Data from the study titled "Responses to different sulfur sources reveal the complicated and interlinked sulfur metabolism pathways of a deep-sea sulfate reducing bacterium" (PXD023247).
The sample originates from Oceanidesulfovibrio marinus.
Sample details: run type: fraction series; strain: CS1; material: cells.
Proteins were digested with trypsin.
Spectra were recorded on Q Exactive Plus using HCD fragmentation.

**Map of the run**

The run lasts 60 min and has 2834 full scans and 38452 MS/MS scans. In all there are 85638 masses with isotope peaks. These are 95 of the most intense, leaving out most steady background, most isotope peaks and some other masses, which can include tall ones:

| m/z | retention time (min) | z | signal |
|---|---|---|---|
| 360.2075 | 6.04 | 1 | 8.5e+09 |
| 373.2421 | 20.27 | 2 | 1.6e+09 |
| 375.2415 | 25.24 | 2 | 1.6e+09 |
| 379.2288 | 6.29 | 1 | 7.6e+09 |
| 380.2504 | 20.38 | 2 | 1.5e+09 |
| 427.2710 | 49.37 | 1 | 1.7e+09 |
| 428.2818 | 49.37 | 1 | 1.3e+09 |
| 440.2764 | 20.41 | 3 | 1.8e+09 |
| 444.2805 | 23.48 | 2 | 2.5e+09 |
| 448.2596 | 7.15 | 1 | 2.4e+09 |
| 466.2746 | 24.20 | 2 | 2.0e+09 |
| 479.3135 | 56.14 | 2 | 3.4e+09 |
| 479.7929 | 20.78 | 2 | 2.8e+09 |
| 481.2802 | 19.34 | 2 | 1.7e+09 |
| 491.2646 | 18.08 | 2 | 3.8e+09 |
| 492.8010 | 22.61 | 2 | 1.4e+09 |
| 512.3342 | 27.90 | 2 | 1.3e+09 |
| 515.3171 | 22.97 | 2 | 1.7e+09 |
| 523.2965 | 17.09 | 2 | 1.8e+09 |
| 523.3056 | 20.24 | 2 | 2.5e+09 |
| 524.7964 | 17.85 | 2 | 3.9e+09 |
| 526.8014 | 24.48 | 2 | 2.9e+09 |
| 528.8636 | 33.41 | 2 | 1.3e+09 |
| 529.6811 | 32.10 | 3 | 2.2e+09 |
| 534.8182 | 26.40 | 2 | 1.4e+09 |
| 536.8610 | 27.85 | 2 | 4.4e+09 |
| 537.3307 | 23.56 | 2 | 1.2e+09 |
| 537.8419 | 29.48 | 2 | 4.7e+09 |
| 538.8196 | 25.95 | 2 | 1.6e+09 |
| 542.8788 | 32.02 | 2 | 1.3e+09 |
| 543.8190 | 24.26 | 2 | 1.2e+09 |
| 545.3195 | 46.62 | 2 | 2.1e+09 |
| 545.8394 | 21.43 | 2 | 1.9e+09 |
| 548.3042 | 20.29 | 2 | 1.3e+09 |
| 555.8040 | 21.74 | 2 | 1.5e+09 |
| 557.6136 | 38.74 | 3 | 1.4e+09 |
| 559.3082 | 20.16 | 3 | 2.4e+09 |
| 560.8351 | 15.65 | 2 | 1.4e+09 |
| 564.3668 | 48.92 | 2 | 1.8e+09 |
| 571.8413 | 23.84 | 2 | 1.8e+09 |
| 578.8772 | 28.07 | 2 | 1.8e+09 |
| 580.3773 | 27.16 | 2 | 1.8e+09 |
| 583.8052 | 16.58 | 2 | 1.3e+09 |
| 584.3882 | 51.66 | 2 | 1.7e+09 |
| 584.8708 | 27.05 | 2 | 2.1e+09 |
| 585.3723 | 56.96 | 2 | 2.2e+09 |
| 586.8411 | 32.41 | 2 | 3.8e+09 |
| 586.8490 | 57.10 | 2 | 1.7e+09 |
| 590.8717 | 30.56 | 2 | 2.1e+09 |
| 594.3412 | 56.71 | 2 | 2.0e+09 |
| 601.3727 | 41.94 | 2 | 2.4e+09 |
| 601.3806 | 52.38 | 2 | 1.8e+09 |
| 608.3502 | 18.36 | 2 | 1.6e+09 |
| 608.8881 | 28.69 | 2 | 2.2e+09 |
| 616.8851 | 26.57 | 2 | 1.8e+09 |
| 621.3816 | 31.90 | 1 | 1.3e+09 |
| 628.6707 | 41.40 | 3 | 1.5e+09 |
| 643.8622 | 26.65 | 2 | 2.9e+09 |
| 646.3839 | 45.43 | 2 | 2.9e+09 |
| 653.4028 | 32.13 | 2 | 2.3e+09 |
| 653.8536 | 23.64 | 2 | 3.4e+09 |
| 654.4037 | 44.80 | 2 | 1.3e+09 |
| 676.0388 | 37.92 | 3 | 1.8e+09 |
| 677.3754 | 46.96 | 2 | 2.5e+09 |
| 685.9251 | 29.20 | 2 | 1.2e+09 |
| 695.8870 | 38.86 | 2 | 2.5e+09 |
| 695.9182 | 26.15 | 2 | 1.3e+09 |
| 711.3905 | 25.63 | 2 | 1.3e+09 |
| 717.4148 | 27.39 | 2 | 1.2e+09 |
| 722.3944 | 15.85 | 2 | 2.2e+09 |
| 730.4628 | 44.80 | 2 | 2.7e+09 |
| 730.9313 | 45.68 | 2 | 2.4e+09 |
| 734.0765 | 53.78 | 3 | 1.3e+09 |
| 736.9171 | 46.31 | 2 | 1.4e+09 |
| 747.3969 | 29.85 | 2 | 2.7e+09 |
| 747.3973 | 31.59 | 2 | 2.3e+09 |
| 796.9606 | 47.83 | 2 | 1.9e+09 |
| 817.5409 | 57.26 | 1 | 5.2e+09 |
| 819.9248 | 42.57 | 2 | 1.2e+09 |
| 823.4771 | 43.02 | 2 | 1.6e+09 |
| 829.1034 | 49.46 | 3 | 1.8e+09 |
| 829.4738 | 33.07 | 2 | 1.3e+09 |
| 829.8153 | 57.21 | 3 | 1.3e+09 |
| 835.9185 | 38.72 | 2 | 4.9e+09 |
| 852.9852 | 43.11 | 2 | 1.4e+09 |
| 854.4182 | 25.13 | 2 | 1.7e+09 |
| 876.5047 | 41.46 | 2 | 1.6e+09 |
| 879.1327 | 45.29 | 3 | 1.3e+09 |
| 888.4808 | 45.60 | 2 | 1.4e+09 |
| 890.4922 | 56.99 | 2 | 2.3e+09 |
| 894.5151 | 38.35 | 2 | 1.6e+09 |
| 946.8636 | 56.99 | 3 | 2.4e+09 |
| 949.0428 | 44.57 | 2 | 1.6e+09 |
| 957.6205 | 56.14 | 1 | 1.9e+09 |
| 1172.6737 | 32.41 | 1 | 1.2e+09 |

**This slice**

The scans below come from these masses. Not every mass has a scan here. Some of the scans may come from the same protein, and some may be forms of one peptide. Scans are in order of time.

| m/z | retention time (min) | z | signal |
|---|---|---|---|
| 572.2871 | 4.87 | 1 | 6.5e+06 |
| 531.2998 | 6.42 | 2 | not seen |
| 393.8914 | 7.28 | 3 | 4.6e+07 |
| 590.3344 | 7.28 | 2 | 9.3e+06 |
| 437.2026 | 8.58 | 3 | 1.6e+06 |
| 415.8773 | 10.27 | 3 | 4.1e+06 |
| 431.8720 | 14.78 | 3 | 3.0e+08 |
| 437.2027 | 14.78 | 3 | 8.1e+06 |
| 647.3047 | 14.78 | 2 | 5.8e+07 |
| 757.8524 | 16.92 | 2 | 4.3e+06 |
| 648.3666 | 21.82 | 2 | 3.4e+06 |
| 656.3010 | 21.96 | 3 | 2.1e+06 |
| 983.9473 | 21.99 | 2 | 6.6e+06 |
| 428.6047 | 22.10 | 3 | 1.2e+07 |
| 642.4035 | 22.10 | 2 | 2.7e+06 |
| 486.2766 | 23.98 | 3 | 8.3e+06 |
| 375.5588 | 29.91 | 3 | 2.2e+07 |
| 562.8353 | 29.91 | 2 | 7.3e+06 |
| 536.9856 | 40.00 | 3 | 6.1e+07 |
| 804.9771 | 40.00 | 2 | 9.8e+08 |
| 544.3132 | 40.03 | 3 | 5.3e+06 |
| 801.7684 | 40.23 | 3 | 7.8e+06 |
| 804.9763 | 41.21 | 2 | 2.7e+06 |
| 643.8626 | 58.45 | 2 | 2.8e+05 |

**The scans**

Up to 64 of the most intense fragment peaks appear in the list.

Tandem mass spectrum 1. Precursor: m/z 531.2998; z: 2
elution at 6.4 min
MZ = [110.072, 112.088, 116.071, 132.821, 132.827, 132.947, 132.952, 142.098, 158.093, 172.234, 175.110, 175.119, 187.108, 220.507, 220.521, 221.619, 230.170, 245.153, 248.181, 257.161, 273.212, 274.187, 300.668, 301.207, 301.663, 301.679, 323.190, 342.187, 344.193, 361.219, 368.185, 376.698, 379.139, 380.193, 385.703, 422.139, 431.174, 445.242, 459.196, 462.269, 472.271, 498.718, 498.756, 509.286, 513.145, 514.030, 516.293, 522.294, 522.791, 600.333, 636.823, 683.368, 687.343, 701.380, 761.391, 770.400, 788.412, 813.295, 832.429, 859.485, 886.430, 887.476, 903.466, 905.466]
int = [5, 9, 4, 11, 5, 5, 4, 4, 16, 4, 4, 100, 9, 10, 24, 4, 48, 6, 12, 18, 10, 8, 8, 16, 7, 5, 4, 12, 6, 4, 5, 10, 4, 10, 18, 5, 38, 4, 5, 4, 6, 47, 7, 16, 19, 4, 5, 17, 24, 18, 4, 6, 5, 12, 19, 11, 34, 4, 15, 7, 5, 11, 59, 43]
First choice: (tmt)-AGNQTSVR [confident, 99%]
From: Imidazole glycerol phosphate synthase subunit HisH (hisH, A0A6P1ZDC4)
Peaks accounted for:
112.088,Imm-R-NH3
158.093,y(1)-NH3
175.119,y(1)
230.170,cleaved tag
257.161,y(2)-NH3
273.212,a(1)
274.187,y(2)
301.207,b(1)
344.193,y(3)-NH3
361.219,y(3)
445.242,y(4)-NH3
462.269,y(4)
472.271,b(3)
522.294,parent-H2O++
522.791,parent-NH3++
600.333,b(4)
683.368,b(5)-H2O
687.343,y(6)-NH3
701.380,b(5)
761.391,y(7)
770.400,b(6)-H2O
788.412,b(6)
859.485,a(7)
887.476,b(7)

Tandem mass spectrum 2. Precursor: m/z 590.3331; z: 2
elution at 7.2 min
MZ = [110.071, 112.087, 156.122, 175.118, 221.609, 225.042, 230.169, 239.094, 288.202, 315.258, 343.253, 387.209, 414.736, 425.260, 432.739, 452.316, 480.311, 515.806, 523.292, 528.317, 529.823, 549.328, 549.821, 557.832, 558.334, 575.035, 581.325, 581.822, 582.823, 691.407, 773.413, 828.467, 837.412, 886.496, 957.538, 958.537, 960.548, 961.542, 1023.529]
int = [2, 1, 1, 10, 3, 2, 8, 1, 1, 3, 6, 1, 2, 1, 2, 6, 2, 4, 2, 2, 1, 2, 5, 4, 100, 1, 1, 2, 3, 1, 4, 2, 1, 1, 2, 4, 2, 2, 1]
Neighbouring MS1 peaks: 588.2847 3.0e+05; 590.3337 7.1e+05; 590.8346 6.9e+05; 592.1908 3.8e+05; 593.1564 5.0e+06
First choice: (tmt)-LHM(ox)QHIR [confident, 98%]
From: Adenylyl-sulfate reductase subunit alpha (DQK91_00230, A0A6P1ZPA3)
Peaks accounted for:
110.071,Imm-H
112.087,Imm-R-NH3
175.118,y(1)
230.169,cleaved tag
288.202,y(2)
315.258,a(1)
343.253,b(1)
425.260,y(3)
452.316,a(2)
480.311,b(2)
558.334,parent-CH4SO++
581.325,parent-H2O++
581.822,parent-NH3++
691.407,b(4)-CH4SO
773.413,y(6)-CH4SO
828.467,b(5)-CH4SO
837.412,y(6)

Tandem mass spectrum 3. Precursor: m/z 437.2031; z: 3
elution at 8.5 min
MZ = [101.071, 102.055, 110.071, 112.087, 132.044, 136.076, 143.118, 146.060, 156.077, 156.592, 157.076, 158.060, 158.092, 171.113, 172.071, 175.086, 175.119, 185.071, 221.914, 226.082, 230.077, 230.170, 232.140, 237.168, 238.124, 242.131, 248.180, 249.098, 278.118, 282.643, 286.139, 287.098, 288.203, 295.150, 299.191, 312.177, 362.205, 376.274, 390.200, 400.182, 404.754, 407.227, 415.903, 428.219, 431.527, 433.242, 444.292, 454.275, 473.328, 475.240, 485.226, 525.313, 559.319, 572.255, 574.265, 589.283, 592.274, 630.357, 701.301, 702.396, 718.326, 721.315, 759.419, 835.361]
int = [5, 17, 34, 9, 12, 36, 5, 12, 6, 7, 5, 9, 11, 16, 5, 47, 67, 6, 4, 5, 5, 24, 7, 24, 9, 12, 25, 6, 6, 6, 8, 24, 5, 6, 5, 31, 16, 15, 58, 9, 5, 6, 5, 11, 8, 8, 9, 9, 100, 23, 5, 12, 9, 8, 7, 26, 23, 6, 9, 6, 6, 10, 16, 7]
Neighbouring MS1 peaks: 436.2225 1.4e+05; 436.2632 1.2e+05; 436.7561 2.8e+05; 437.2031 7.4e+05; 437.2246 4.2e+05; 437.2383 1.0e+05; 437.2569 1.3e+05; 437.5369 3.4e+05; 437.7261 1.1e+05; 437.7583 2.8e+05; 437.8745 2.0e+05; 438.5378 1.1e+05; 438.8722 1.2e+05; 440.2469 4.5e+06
First choice: (tmt)-C(cam)W(ox)ENYHR [fairly confident, 90%]
From: Adenylyl-sulfate reductase subunit alpha (DQK91_00230, A0A6P1ZPA3)
Peaks accounted for:
102.055,Imm-E
110.071,Imm-H
112.087,Imm-R-NH3
136.076,Imm-Y
156.592,y(2)++
158.092,y(1)-NH3
175.119,y(1)
230.170,cleaved tag
238.124,y(3)++
312.177,y(2)
362.205,a(1)
390.200,b(1)
431.527,parent-NH3+++
475.240,y(3)
572.255,y(4)-NH3
574.265,b(2)-H2O
589.283,y(4)
592.274,b(2)
701.301,y(5)-NH3
718.326,y(5)
721.315,b(3)
835.361,b(4)

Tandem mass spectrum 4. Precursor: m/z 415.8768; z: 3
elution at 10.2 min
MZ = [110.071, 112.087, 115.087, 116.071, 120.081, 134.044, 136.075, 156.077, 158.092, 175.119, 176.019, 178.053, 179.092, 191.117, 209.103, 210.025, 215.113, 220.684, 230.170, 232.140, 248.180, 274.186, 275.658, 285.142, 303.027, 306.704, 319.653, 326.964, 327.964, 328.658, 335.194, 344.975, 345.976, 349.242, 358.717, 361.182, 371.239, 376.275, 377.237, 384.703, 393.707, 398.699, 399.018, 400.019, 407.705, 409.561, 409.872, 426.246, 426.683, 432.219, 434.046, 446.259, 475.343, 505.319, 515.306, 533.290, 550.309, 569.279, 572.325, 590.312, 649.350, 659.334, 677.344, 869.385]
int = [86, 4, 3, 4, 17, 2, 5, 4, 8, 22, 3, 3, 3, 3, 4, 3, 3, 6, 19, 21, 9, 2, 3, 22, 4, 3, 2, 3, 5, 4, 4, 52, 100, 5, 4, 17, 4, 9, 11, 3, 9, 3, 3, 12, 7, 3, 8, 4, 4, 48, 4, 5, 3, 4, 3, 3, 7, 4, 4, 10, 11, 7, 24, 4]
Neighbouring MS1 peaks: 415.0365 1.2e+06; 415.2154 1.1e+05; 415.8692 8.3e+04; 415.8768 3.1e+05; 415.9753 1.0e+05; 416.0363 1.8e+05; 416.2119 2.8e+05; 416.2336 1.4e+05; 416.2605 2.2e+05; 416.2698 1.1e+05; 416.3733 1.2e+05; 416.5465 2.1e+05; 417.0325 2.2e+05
First choice: (tmt)-FS(-h2o)SGSHAEGR [tentative, 60%] / (tmt)-FSS(-h2o)GSHAEGR [doubtful, 20%] / (tmt)-FSSGS(-h2o)HAEGR [doubtful, 10%]
From: Adenylyl-sulfate reductase subunit alpha (DQK91_00230, A0A6P1ZPA3)
Peaks accounted for, assuming the first:
110.071,Imm-H
112.087,Imm-R-NH3
120.081,Imm-F
158.092,y(1)-NH3
175.119,y(1)
209.103,internal HA
215.113,y(2)-NH3
230.170,cleaved tag
232.140,y(2)
285.142,y(5)++
319.653,y(6)-H2O++
328.658,y(6)++
349.242,a(1)
361.182,y(3)
377.237,b(1)
398.699,b(6)-H2O++
407.705,b(6)++
409.872,parent-H2O+++
426.683,y(9)-NH3++
432.219,y(4)
446.259,b(2)
533.290,b(3)
569.279,y(5)
590.312,b(4)
649.350,a(5)
659.334,b(5)-H2O
677.344,b(5)
869.385,y(9)

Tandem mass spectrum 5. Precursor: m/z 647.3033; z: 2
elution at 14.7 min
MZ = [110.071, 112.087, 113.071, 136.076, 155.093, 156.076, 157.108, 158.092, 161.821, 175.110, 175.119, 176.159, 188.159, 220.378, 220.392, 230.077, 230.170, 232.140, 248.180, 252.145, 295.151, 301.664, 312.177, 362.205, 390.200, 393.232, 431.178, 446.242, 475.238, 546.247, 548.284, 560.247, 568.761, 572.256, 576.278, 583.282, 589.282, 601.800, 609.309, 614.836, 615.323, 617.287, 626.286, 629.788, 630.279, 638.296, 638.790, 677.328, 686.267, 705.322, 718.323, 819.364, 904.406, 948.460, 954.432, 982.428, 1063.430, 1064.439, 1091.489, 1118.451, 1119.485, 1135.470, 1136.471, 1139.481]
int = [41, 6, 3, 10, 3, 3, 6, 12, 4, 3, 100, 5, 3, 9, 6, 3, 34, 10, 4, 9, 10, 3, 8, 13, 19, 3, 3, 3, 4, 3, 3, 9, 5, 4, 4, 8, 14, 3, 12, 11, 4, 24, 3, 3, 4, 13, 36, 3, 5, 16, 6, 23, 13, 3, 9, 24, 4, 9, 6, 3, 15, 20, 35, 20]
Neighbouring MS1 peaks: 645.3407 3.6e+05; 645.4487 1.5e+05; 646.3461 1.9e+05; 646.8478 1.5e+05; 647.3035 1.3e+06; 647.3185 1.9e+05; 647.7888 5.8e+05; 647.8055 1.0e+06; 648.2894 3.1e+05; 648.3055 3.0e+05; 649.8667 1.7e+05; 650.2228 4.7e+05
Against scan 3, the neutral mass is about 16.00 Da lighter. Recurring here: scan 3's b(1), y(1), y(2), y(3), y(4) and y(5). Moved by the same mass: that scan's b(2) to 576.278, b(3) to 705.322, b(4) to 819.364.
First choice: (tmt)-C(cam)WENYHR [confident, 99%]
From: Adenylyl-sulfate reductase subunit alpha (DQK91_00230, A0A6P1ZPA3)
Peaks accounted for:
110.071,Imm-H
112.087,Imm-R-NH3
136.076,Imm-Y
157.108,y(1)-H2O
158.092,y(1)-NH3
175.119,y(1)
230.170,cleaved tag
312.177,y(2)
362.205,a(1)
390.200,b(1)
475.238,y(3)
548.284,a(2)
560.247,b(6)++
572.256,y(4)-NH3
576.278,b(2)
589.282,y(4)
638.296,parent-H2O++
638.790,parent-NH3++
677.328,a(3)
705.322,b(3)
718.323,y(5)
819.364,b(4)
904.406,y(6)
954.432,a(5)
982.428,b(5)
1091.489,a(6)
1119.485,b(6)

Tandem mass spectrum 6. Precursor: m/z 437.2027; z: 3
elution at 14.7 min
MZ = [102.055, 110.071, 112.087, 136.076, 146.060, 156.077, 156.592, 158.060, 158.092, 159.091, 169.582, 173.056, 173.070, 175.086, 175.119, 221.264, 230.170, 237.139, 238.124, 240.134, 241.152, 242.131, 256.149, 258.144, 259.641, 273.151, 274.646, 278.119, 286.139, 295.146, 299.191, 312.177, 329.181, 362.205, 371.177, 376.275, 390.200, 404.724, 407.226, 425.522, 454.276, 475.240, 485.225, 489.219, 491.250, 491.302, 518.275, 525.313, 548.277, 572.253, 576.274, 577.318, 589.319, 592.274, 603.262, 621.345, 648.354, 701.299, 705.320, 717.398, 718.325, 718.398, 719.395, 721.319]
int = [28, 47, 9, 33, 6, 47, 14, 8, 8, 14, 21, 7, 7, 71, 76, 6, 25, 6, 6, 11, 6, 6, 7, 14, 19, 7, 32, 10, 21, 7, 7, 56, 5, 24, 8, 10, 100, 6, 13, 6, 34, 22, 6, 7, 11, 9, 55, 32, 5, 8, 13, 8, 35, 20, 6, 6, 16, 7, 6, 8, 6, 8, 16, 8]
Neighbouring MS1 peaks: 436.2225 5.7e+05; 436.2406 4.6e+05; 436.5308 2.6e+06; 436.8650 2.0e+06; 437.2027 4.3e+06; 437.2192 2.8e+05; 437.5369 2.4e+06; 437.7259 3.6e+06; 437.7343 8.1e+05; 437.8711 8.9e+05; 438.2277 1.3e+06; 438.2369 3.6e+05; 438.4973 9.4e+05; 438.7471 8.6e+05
Same precursor as scan 3, but 6 min later. Shared peaks include that scan's b(2), b(3), y(1), y(2), y(2)++, y(3), y(3)++ and y(5).
First choice: (tmt)-C(cam)W(ox)ENYHR [fairly confident, 90%]
From: Adenylyl-sulfate reductase subunit alpha (DQK91_00230, A0A6P1ZPA3)
Peaks accounted for:
102.055,Imm-E
110.071,Imm-H
112.087,Imm-R-NH3
136.076,Imm-Y
156.592,y(2)++
158.092,y(1)-NH3
159.091,Imm-W
175.119,y(1)
230.170,cleaved tag
238.124,y(3)++
295.146,y(4)++
312.177,y(2)
362.205,a(1)
390.200,b(1)
475.240,y(3)
572.253,y(4)-NH3
592.274,b(2)
701.299,y(5)-NH3
718.325,y(5)
721.319,b(3)

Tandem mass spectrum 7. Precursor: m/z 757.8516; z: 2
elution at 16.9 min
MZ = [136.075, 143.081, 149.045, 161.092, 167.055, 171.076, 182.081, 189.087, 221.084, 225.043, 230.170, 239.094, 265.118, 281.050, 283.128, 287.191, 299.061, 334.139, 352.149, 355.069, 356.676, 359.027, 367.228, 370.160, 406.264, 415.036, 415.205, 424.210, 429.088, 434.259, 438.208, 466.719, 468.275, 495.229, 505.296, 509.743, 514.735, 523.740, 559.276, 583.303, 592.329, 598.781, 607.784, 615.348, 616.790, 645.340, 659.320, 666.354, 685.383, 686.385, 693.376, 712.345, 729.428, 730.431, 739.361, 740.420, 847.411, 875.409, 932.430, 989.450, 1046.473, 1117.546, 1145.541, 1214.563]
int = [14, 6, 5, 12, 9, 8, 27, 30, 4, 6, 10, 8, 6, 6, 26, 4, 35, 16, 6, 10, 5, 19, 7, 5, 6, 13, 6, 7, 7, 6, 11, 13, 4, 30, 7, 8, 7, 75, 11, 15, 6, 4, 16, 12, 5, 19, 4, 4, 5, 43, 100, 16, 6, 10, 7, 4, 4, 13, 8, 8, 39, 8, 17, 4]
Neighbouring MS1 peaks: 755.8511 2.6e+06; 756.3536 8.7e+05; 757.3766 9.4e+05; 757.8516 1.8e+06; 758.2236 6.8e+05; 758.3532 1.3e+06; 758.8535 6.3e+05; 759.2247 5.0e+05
First choice: (tmt)-HTDEYGGGVSTY [confident, 99%]
From: Adenylyl-sulfate reductase subunit alpha (DQK91_00230, A0A6P1ZPA3)
Peaks accounted for:
136.075,Imm-Y
161.092,internal ST-CO
171.076,internal ST-H2O
182.081,y(1)
189.087,internal ST
230.170,cleaved tag
265.118,y(2)-H2O
283.128,y(2)
352.149,y(3)-H2O
367.228,b(1)
370.160,y(3)
466.719,b(6)++
468.275,b(2)
495.229,b(7)++
514.735,b(8)-H2O++
523.740,b(8)++
583.303,b(3)
607.784,b(10)-H2O++
616.790,b(10)++
712.345,b(4)
847.411,a(5)
875.409,b(5)
932.430,b(6)
989.450,b(7)
1046.473,b(8)
1117.546,a(9)
1145.541,b(9)
1214.563,b(10)-H2O

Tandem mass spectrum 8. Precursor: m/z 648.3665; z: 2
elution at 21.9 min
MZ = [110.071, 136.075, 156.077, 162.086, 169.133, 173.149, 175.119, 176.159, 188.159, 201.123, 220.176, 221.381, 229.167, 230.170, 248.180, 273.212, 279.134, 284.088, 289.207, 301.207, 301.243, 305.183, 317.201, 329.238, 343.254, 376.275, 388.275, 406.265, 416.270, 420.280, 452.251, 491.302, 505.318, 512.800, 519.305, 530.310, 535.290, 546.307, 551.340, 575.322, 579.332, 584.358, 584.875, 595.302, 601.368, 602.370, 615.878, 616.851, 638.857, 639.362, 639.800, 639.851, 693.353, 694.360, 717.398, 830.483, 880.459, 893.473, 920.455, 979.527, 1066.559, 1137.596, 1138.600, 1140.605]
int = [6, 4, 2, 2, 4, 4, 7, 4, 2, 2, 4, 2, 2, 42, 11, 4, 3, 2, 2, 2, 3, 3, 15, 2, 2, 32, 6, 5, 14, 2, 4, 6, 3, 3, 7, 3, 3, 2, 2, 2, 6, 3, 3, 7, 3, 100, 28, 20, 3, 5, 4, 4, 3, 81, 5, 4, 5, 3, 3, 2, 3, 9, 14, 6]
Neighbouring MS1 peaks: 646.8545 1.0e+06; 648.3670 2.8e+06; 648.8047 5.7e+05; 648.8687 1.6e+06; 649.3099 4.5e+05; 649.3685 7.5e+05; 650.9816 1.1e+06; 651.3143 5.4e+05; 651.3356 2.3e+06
First choice: (tmt)-SVYDPEK(tmt) [confident, 99%]
From: Adenylyl-sulfate reductase subunit alpha (DQK91_00230, A0A6P1ZPA3)
Peaks accounted for:
136.075,Imm-Y
230.170,cleaved tag
289.207,a(1)
317.201,b(1)
376.275,y(1)
388.275,a(2)
416.270,b(2)
505.318,y(2)
551.340,a(3)
579.332,b(3)
584.358,y(3)-H2O
602.370,y(3)
639.362,parent-H2O++
639.851,parent-NH3++
694.360,b(4)
717.398,y(4)
880.459,y(5)
920.455,b(6)
979.527,y(6)

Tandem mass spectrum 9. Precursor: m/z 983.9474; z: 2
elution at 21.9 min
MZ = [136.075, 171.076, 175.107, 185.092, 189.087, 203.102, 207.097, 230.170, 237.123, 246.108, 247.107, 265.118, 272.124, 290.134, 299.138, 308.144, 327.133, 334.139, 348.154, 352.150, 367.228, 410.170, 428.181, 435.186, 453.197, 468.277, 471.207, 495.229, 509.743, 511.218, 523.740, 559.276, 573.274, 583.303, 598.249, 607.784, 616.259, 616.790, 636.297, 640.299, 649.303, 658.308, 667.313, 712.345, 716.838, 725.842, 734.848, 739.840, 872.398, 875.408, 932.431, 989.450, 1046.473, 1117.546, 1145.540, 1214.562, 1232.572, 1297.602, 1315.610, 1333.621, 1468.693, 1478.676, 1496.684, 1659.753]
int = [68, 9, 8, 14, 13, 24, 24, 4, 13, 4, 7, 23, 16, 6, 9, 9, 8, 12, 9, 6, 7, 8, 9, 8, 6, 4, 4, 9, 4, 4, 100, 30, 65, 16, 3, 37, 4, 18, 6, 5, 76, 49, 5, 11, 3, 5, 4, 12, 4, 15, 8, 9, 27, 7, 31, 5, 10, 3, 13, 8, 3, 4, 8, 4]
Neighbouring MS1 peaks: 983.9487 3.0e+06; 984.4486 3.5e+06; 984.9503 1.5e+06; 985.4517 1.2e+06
Relative to scan 7, this peptide measures about 452.19 Da heavier. Recurring here: that scan's b(4), b(5), b(6), b(7), b(8), b(8)++, b(9) and b(10)++.
First choice: (tmt)-HTDEYGGGVSTYYTTS [confident, 99%]
From: Adenylyl-sulfate reductase subunit alpha (DQK91_00230, A0A6P1ZPA3)
Peaks accounted for:
136.075,Imm-Y
175.107,internal TT-CO
185.092,internal TT-H2O
189.087,y(2)-H2O
203.102,internal TT
207.097,y(2)
230.170,cleaved tag
237.123,internal TY-CO
247.107,internal TY-H2O
265.118,internal TY
290.134,y(3)-H2O
299.138,internal YY-CO
308.144,y(3)
327.133,internal YY
334.139,internal STY-H2O
352.150,internal STY
367.228,b(1)
410.170,internal TYY-H2O
428.181,internal TYY
453.197,y(4)-H2O
468.277,b(2)
471.207,y(4)
523.740,b(8)++
573.274,b(9)++
583.303,b(3)
607.784,b(10)-H2O++
616.259,y(5)-H2O
616.790,b(10)++
658.308,b(11)-H2O++
667.313,b(11)++
712.345,b(4)
739.840,b(12)-H2O++
875.408,b(5)
932.431,b(6)
989.450,b(7)
1046.473,b(8)
1117.546,a(9)
1145.540,b(9)
1214.562,b(10)-H2O
1232.572,b(10)
1315.610,b(11)-H2O
1333.621,b(11)
1468.693,a(12)
1478.676,b(12)-H2O
1496.684,b(12)
1659.753,b(13)

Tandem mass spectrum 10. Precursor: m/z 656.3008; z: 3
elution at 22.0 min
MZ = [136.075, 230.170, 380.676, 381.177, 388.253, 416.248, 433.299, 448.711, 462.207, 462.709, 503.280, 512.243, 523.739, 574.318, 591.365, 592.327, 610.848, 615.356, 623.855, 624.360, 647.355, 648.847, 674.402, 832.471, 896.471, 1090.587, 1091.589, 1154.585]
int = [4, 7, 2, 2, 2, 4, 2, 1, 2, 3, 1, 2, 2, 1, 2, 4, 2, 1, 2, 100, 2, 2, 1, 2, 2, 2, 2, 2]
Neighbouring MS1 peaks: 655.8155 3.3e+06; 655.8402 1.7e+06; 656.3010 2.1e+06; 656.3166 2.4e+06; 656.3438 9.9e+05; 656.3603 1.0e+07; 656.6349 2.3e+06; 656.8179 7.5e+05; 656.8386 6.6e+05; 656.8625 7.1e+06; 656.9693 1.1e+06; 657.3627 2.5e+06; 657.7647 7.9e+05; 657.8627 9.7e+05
First choice: (tmt)-HTDEYGGGVSTYYTTS [tentative, 60%]
From: Adenylyl-sulfate reductase subunit alpha (DQK91_00230, A0A6P1ZPA3), if the peptide is right
Peaks accounted for:
136.075,Imm-Y
230.170,cleaved tag
523.739,b(8)++

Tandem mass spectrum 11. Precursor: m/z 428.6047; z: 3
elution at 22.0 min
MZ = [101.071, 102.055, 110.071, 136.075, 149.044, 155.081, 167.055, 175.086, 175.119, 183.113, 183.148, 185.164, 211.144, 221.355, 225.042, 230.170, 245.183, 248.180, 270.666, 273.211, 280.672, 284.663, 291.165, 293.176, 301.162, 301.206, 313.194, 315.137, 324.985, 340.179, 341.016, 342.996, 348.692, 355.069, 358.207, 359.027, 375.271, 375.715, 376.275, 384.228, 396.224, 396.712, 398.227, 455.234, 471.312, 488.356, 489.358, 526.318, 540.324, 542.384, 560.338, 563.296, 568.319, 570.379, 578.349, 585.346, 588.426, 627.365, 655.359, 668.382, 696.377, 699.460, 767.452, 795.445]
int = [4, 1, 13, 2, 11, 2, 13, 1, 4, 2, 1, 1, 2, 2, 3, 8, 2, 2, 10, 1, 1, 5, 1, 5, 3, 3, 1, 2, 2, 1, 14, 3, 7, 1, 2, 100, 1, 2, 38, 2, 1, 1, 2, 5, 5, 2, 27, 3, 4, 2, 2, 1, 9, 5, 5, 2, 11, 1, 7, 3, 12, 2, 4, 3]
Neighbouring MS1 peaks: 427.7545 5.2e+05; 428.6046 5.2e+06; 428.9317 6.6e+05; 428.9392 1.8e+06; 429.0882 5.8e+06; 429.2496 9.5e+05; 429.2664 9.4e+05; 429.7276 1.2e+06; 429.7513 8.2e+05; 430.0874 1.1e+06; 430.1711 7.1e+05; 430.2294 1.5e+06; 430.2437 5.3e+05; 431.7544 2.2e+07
First choice: SGRPGLQVLK(tmt) [confident, 99%]
From: Imidazole glycerol phosphate synthase subunit HisH (hisH, A0A6P1ZDC4)
Peaks accounted for:
101.071,Imm-Q
230.170,cleaved tag
245.183,y(2)++
284.663,b(6)++
301.162,b(3)
340.179,b(7)-NH3++
348.692,b(7)++
376.275,y(1)
396.224,internal PGLQ
398.227,b(8)++
455.234,b(5)
489.358,y(2)
540.324,a(6)
568.319,b(6)
570.379,y(8)++
588.426,y(3)
668.382,a(7)
696.377,b(7)
699.460,y(4)-NH3
767.452,a(8)
795.445,b(8)

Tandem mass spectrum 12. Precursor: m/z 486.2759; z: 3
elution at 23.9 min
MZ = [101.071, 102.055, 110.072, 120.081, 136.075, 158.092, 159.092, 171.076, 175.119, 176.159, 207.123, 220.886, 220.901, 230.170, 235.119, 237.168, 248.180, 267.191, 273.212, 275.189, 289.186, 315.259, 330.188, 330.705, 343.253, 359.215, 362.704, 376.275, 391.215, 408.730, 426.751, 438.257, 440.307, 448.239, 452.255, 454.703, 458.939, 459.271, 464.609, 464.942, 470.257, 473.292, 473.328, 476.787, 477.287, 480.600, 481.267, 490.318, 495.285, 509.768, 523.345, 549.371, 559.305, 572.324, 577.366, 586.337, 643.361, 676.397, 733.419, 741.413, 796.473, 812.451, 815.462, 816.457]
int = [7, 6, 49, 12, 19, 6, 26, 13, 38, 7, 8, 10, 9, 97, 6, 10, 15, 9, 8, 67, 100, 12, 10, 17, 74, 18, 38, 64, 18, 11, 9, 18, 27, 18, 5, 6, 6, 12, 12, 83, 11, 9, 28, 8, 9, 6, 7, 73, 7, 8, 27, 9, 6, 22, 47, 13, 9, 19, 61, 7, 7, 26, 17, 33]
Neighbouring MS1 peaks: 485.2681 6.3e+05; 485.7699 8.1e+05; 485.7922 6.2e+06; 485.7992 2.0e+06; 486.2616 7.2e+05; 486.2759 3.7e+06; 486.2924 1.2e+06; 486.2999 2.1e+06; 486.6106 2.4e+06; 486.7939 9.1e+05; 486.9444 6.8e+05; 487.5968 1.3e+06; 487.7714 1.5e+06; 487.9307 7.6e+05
First choice: (tmt)-IPHM(ox)GWNK(tmt) [confident, 99%]
From: Imidazole glycerol phosphate synthase subunit HisH (hisH, A0A6P1ZDC4)
Peaks accounted for:
110.072,Imm-H
159.092,Imm-W
207.123,internal PH-CO
230.170,cleaved tag
235.119,internal PH
289.186,b(3)++
315.259,a(1)
330.188,y(3)-NH3++
343.253,b(1)
362.704,b(4)++
376.275,y(1)
391.215,b(5)++
440.307,b(2)
464.942,parent-CH4SO+++
473.292,y(2)-NH3
480.600,parent-NH3+++
490.318,y(2)
549.371,a(3)
577.366,b(3)
676.397,y(3)
733.419,y(4)
816.457,y(5)-CH4SO

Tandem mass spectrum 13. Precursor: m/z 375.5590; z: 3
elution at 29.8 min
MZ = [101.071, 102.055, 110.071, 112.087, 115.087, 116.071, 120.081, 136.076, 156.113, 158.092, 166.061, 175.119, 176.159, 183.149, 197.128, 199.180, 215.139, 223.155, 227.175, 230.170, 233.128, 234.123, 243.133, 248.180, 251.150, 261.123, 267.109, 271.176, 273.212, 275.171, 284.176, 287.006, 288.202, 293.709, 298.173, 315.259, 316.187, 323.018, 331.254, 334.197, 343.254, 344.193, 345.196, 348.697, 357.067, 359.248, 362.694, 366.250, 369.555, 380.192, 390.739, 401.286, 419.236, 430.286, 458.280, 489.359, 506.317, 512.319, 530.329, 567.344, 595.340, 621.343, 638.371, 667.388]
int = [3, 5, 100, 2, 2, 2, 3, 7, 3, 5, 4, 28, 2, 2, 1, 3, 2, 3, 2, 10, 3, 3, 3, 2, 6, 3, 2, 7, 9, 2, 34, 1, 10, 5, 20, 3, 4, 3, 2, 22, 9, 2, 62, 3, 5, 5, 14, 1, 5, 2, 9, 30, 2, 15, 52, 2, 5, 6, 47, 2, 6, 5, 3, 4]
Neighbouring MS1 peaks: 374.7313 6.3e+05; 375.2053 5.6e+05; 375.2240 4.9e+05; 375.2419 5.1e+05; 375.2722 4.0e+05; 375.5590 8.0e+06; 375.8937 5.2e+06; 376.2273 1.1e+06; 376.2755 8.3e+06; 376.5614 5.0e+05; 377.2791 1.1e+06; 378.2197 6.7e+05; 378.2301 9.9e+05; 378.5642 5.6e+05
First choice: (tmt)-DLHELLR [confident, 99%]
From: Adenylyl-sulfate reductase subunit alpha (DQK91_00230, A0A6P1ZPA3)
Peaks accounted for:
102.055,Imm-E
110.071,Imm-H
112.087,Imm-R-NH3
158.092,y(1)-NH3
175.119,y(1)
199.180,internal LL-CO
215.139,internal EL-CO
223.155,internal LH-CO
227.175,internal LL
230.170,cleaved tag
243.133,internal EL
251.150,internal LH
267.109,internal HE
271.176,y(2)-NH3
288.202,y(2)
298.173,b(3)++
334.197,y(5)++
345.196,b(1)
362.694,b(4)++
369.555,parent-H2O+++
380.192,internal LHE
390.739,y(6)++
401.286,y(3)
419.236,b(5)++
430.286,a(2)
458.280,b(2)
512.319,y(4)-H2O
530.329,y(4)
567.344,a(3)
595.340,b(3)
667.388,y(5)

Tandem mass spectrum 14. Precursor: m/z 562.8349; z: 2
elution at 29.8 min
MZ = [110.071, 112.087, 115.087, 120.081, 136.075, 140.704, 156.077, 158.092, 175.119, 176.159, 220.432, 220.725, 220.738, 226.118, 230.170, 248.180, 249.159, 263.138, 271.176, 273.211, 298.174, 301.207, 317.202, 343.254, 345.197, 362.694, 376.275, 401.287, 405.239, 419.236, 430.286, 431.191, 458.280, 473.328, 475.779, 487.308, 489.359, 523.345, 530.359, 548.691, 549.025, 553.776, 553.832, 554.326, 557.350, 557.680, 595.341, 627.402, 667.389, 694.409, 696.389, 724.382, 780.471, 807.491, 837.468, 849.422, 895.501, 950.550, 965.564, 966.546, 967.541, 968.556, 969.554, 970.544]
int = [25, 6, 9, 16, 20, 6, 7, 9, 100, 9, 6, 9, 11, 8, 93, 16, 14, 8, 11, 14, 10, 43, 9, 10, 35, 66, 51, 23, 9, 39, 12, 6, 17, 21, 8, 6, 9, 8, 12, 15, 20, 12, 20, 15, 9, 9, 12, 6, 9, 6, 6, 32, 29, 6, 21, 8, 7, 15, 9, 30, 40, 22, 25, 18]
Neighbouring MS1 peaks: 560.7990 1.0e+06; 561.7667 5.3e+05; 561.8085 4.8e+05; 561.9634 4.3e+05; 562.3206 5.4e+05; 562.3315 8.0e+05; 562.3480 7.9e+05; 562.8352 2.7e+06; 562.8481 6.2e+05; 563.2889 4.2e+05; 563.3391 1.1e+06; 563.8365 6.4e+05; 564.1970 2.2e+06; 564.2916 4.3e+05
Same neutral mass as scan 13, at another charge and at about the same time. Shared peaks include scan 13's b(1), b(2), b(3), b(4)++, b(5)++, y(1), y(3) and y(5).
First choice: (tmt)-DLHELLR [confident, 99%]
From: Adenylyl-sulfate reductase subunit alpha (DQK91_00230, A0A6P1ZPA3)
Peaks accounted for:
110.071,Imm-H
112.087,Imm-R-NH3
158.092,y(1)-NH3
175.119,y(1)
230.170,cleaved tag
271.176,y(2)-NH3
317.202,a(1)
345.197,b(1)
362.694,b(4)++
401.287,y(3)
419.236,b(5)++
430.286,a(2)
458.280,b(2)
475.779,b(6)++
553.832,parent-H2O++
554.326,parent-NH3++
595.341,b(3)
667.389,y(5)
696.389,a(4)
724.382,b(4)
780.471,y(6)
837.468,b(5)
950.550,b(6)

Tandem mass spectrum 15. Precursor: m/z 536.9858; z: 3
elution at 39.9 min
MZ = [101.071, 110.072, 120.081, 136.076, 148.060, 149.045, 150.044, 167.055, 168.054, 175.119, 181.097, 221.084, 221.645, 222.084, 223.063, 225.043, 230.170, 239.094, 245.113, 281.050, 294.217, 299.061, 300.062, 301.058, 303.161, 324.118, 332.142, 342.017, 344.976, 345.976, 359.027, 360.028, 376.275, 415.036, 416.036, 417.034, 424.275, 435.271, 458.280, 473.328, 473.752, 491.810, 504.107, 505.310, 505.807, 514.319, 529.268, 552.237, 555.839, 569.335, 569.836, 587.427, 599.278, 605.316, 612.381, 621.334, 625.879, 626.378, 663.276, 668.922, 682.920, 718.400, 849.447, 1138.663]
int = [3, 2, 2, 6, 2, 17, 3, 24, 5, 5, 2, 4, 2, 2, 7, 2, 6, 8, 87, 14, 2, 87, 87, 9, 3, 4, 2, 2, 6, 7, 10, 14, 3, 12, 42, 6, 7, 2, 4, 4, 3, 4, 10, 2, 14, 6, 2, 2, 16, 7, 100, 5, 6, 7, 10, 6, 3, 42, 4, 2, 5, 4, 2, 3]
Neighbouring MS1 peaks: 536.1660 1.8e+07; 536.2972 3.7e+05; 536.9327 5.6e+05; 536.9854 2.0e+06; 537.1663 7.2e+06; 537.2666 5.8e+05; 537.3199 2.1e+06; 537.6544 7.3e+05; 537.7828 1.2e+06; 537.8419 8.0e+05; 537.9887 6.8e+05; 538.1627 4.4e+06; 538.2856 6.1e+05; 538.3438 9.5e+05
First choice: (tmt)-K(tmt)PYYQIIPE [confident, 99%]
From: Adenylyl-sulfate reductase subunit alpha (DQK91_00230, A0A6P1ZPA3)
Peaks accounted for:
101.071,Imm-Q
136.076,Imm-Y
148.060,y(1)
230.170,cleaved tag
245.113,y(2)
294.217,b(1)++
424.275,b(3)++
505.807,b(4)++
569.836,b(5)++
587.427,b(1)
626.378,b(6)++
682.920,b(7)++
1138.663,b(5)

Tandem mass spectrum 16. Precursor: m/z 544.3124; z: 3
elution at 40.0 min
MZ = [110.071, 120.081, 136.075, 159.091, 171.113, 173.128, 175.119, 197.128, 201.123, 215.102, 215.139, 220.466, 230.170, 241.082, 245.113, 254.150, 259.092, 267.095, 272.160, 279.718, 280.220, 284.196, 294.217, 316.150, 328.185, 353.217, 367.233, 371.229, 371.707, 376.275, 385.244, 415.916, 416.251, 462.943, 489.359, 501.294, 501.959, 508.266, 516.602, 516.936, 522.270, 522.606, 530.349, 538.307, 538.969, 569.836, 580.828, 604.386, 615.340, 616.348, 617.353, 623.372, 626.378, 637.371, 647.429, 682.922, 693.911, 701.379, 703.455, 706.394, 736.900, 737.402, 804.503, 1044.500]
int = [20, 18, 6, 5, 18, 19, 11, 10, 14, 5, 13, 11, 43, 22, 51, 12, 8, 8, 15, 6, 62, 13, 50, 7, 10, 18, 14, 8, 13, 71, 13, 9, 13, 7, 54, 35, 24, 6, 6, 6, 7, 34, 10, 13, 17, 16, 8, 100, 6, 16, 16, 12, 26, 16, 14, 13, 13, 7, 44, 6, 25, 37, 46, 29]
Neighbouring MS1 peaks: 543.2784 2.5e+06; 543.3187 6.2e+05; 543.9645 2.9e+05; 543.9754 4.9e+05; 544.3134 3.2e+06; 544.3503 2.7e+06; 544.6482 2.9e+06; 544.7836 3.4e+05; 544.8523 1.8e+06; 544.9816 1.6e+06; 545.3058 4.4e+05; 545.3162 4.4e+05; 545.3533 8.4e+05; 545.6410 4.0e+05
First choice: no confident match

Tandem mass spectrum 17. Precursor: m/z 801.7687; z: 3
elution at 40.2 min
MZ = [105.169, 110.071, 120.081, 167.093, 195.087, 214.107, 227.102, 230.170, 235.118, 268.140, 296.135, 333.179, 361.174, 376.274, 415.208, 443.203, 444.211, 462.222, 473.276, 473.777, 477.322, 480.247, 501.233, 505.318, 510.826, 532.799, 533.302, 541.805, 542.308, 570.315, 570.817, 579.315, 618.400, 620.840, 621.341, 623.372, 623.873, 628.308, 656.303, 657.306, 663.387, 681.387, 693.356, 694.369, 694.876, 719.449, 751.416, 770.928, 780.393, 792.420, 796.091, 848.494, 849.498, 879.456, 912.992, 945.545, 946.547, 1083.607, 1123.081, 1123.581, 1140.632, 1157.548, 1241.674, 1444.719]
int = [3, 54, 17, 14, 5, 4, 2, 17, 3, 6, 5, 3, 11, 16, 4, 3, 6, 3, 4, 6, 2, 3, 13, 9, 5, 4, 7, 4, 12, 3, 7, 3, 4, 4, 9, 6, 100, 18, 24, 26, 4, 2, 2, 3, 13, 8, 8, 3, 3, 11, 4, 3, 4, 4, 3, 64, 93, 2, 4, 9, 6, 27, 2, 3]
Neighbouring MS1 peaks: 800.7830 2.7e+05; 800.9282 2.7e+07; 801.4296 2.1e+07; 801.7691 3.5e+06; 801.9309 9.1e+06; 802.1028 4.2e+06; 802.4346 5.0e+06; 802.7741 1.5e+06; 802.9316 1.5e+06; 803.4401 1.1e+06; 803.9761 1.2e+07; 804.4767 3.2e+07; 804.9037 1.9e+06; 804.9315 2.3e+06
First choice: (tmt)-CFVNSVYDPEK(tmt)GETK(tmt) [confident, 99%]
From: Adenylyl-sulfate reductase subunit alpha (DQK91_00230, A0A6P1ZPA3)
Peaks accounted for:
120.081,Imm-F
230.170,cleaved tag
333.179,b(1)
376.274,y(1)
477.322,y(2)
480.247,b(2)
510.826,y(5)++
579.315,b(3)
623.873,y(7)++
663.387,y(4)
681.387,y(8)++
693.356,b(4)
780.393,b(5)
796.091,parent-NH3+++
879.456,b(6)
912.992,y(12)++
1157.548,b(8)

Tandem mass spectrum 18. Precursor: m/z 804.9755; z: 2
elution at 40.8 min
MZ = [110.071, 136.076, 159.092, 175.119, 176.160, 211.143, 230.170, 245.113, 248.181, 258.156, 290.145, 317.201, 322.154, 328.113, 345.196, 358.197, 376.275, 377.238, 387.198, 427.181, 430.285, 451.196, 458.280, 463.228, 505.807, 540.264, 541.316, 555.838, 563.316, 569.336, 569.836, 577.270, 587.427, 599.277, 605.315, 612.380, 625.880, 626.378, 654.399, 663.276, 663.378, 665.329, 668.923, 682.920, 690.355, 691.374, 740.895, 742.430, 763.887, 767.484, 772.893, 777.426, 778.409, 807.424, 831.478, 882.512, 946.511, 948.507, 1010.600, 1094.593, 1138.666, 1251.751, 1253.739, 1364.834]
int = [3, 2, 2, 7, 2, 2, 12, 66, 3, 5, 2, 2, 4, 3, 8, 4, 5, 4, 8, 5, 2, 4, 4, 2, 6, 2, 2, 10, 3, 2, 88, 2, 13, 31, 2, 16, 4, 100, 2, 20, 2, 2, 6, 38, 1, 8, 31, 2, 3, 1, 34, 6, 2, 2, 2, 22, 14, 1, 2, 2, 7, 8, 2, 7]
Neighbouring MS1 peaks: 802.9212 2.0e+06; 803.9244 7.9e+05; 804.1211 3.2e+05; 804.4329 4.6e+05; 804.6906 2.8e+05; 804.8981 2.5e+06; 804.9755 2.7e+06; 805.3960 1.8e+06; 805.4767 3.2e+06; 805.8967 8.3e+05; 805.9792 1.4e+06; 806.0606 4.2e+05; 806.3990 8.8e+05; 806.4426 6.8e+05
Same neutral mass as scan 15, in a different charge state. Shared peaks include that scan's b(1), b(4)++, b(5), b(5)++, b(6)++, b(7)++ and y(2).
First choice: (tmt)-K(tmt)PYYQIIPE [fairly confident, 95%]
From: Adenylyl-sulfate reductase subunit alpha (DQK91_00230, A0A6P1ZPA3)
Peaks accounted for:
136.076,Imm-Y
211.143,internal IP
230.170,cleaved tag
245.113,y(2)
358.197,y(3)
505.807,b(4)++
569.836,b(5)++
587.427,b(1)
626.378,b(6)++
665.329,internal PYYQI
682.920,b(7)++
778.409,internal PYYQII
1010.600,b(4)
1138.666,b(5)
1251.751,b(6)
1364.834,b(7)

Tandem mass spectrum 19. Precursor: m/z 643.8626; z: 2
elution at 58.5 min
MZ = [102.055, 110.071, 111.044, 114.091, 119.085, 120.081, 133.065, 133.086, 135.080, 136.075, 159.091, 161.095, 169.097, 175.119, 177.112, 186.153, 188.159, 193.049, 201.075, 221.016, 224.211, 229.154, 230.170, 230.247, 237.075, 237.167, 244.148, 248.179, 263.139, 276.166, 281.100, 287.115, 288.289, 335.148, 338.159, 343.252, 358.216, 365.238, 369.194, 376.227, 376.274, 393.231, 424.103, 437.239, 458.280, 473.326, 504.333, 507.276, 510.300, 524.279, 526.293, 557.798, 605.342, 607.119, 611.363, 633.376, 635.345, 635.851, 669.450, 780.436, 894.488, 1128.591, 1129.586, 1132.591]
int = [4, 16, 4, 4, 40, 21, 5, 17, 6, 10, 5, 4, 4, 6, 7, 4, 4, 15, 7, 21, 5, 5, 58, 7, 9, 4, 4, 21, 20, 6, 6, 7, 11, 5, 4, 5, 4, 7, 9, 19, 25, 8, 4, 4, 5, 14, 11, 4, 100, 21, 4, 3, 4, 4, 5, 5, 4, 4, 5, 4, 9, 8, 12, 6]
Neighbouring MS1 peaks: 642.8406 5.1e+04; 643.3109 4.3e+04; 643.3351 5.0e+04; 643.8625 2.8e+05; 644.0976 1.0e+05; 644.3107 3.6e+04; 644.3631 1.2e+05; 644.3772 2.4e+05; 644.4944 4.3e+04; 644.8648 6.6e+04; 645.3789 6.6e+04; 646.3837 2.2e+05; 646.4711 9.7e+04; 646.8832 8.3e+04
First choice: (tmt)-YNFEAGK(tmt) [leaning, 75%]
From: Adenylyl-sulfate reductase subunit alpha (DQK91_00230, A0A6P1ZPA3), if the peptide is right
Peaks accounted for:
102.055,Imm-E
120.081,Imm-F
136.075,Imm-Y
230.170,cleaved tag
365.238,a(1)
376.274,y(1)
393.231,b(1)
504.333,y(3)
507.276,b(2)
633.376,y(4)
635.345,parent-NH3++
635.851,parent-NH3++ isotope
780.436,y(5)
894.488,y(6)

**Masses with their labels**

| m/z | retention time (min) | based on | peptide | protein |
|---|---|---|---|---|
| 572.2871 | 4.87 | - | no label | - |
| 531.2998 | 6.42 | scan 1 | (tmt)-AGNQTSVR | hisH |
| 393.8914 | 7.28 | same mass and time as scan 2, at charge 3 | (tmt)-LHM(ox)QHIR | Adenylyl-sulfate reductase subunit alpha (A0A6P1ZPA3) |
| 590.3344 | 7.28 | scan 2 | (tmt)-LHM(ox)QHIR | Adenylyl-sulfate reductase subunit alpha (A0A6P1ZPA3) |
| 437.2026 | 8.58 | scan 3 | (tmt)-C(cam)W(ox)ENYHR | Adenylyl-sulfate reductase subunit alpha (A0A6P1ZPA3) |
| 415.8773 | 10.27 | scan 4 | (tmt)-FS(-h2o)SGSHAEGR (site uncertain) | Adenylyl-sulfate reductase subunit alpha (A0A6P1ZPA3) |
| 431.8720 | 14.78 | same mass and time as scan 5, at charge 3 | (tmt)-C(cam)WENYHR | Adenylyl-sulfate reductase subunit alpha (A0A6P1ZPA3) |
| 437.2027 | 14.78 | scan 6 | (tmt)-C(cam)W(ox)ENYHR | Adenylyl-sulfate reductase subunit alpha (A0A6P1ZPA3) |
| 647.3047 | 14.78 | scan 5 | (tmt)-C(cam)WENYHR | Adenylyl-sulfate reductase subunit alpha (A0A6P1ZPA3) |
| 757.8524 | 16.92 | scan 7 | (tmt)-HTDEYGGGVSTY | Adenylyl-sulfate reductase subunit alpha (A0A6P1ZPA3) |
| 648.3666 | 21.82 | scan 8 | (tmt)-SVYDPEK(tmt) | Adenylyl-sulfate reductase subunit alpha (A0A6P1ZPA3) |
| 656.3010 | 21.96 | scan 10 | (tmt)-HTDEYGGGVSTYYTTS (uncertain) | Adenylyl-sulfate reductase subunit alpha (A0A6P1ZPA3), if the peptide is right |
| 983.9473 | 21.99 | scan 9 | (tmt)-HTDEYGGGVSTYYTTS | Adenylyl-sulfate reductase subunit alpha (A0A6P1ZPA3) |
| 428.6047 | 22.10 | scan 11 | SGRPGLQVLK(tmt) | hisH |
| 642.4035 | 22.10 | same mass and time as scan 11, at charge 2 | SGRPGLQVLK(tmt) | hisH |
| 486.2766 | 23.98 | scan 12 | (tmt)-IPHM(ox)GWNK(tmt) | hisH |
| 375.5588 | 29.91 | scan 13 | (tmt)-DLHELLR | Adenylyl-sulfate reductase subunit alpha (A0A6P1ZPA3) |
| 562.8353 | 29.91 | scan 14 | (tmt)-DLHELLR | Adenylyl-sulfate reductase subunit alpha (A0A6P1ZPA3) |
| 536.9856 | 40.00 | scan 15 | (tmt)-K(tmt)PYYQIIPE | Adenylyl-sulfate reductase subunit alpha (A0A6P1ZPA3) |
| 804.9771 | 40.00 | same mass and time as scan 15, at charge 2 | (tmt)-K(tmt)PYYQIIPE | Adenylyl-sulfate reductase subunit alpha (A0A6P1ZPA3) |
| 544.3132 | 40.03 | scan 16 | no label | - |
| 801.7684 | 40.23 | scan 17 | (tmt)-CFVNSVYDPEK(tmt)GETK(tmt) | Adenylyl-sulfate reductase subunit alpha (A0A6P1ZPA3) |
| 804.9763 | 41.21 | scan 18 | (tmt)-K(tmt)PYYQIIPE | Adenylyl-sulfate reductase subunit alpha (A0A6P1ZPA3) |
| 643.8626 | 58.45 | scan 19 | (tmt)-YNFEAGK(tmt) (uncertain) | Adenylyl-sulfate reductase subunit alpha (A0A6P1ZPA3), if the peptide is right |

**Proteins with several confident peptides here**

- Scans 1, 11 and 12: 3 peptides of Imidazole glycerol phosphate synthase subunit HisH (hisH, A0A6P1ZDC4). These scans cover residues 9-16, 121-128 and 191-200 of its 213 residues.
- Scans 2, 3, 4, 5, 6, 7, 8, 9, 13, 14, 15, 17 and 18: 9 peptides of Adenylyl-sulfate reductase subunit alpha (DQK91_00230, A0A6P1ZPA3). These scans cover residues 471-480, 547-562, 587-600, 606-612, 638-652 and 656-664 of its 664 residues. Scans 10 and 19 may belong here too.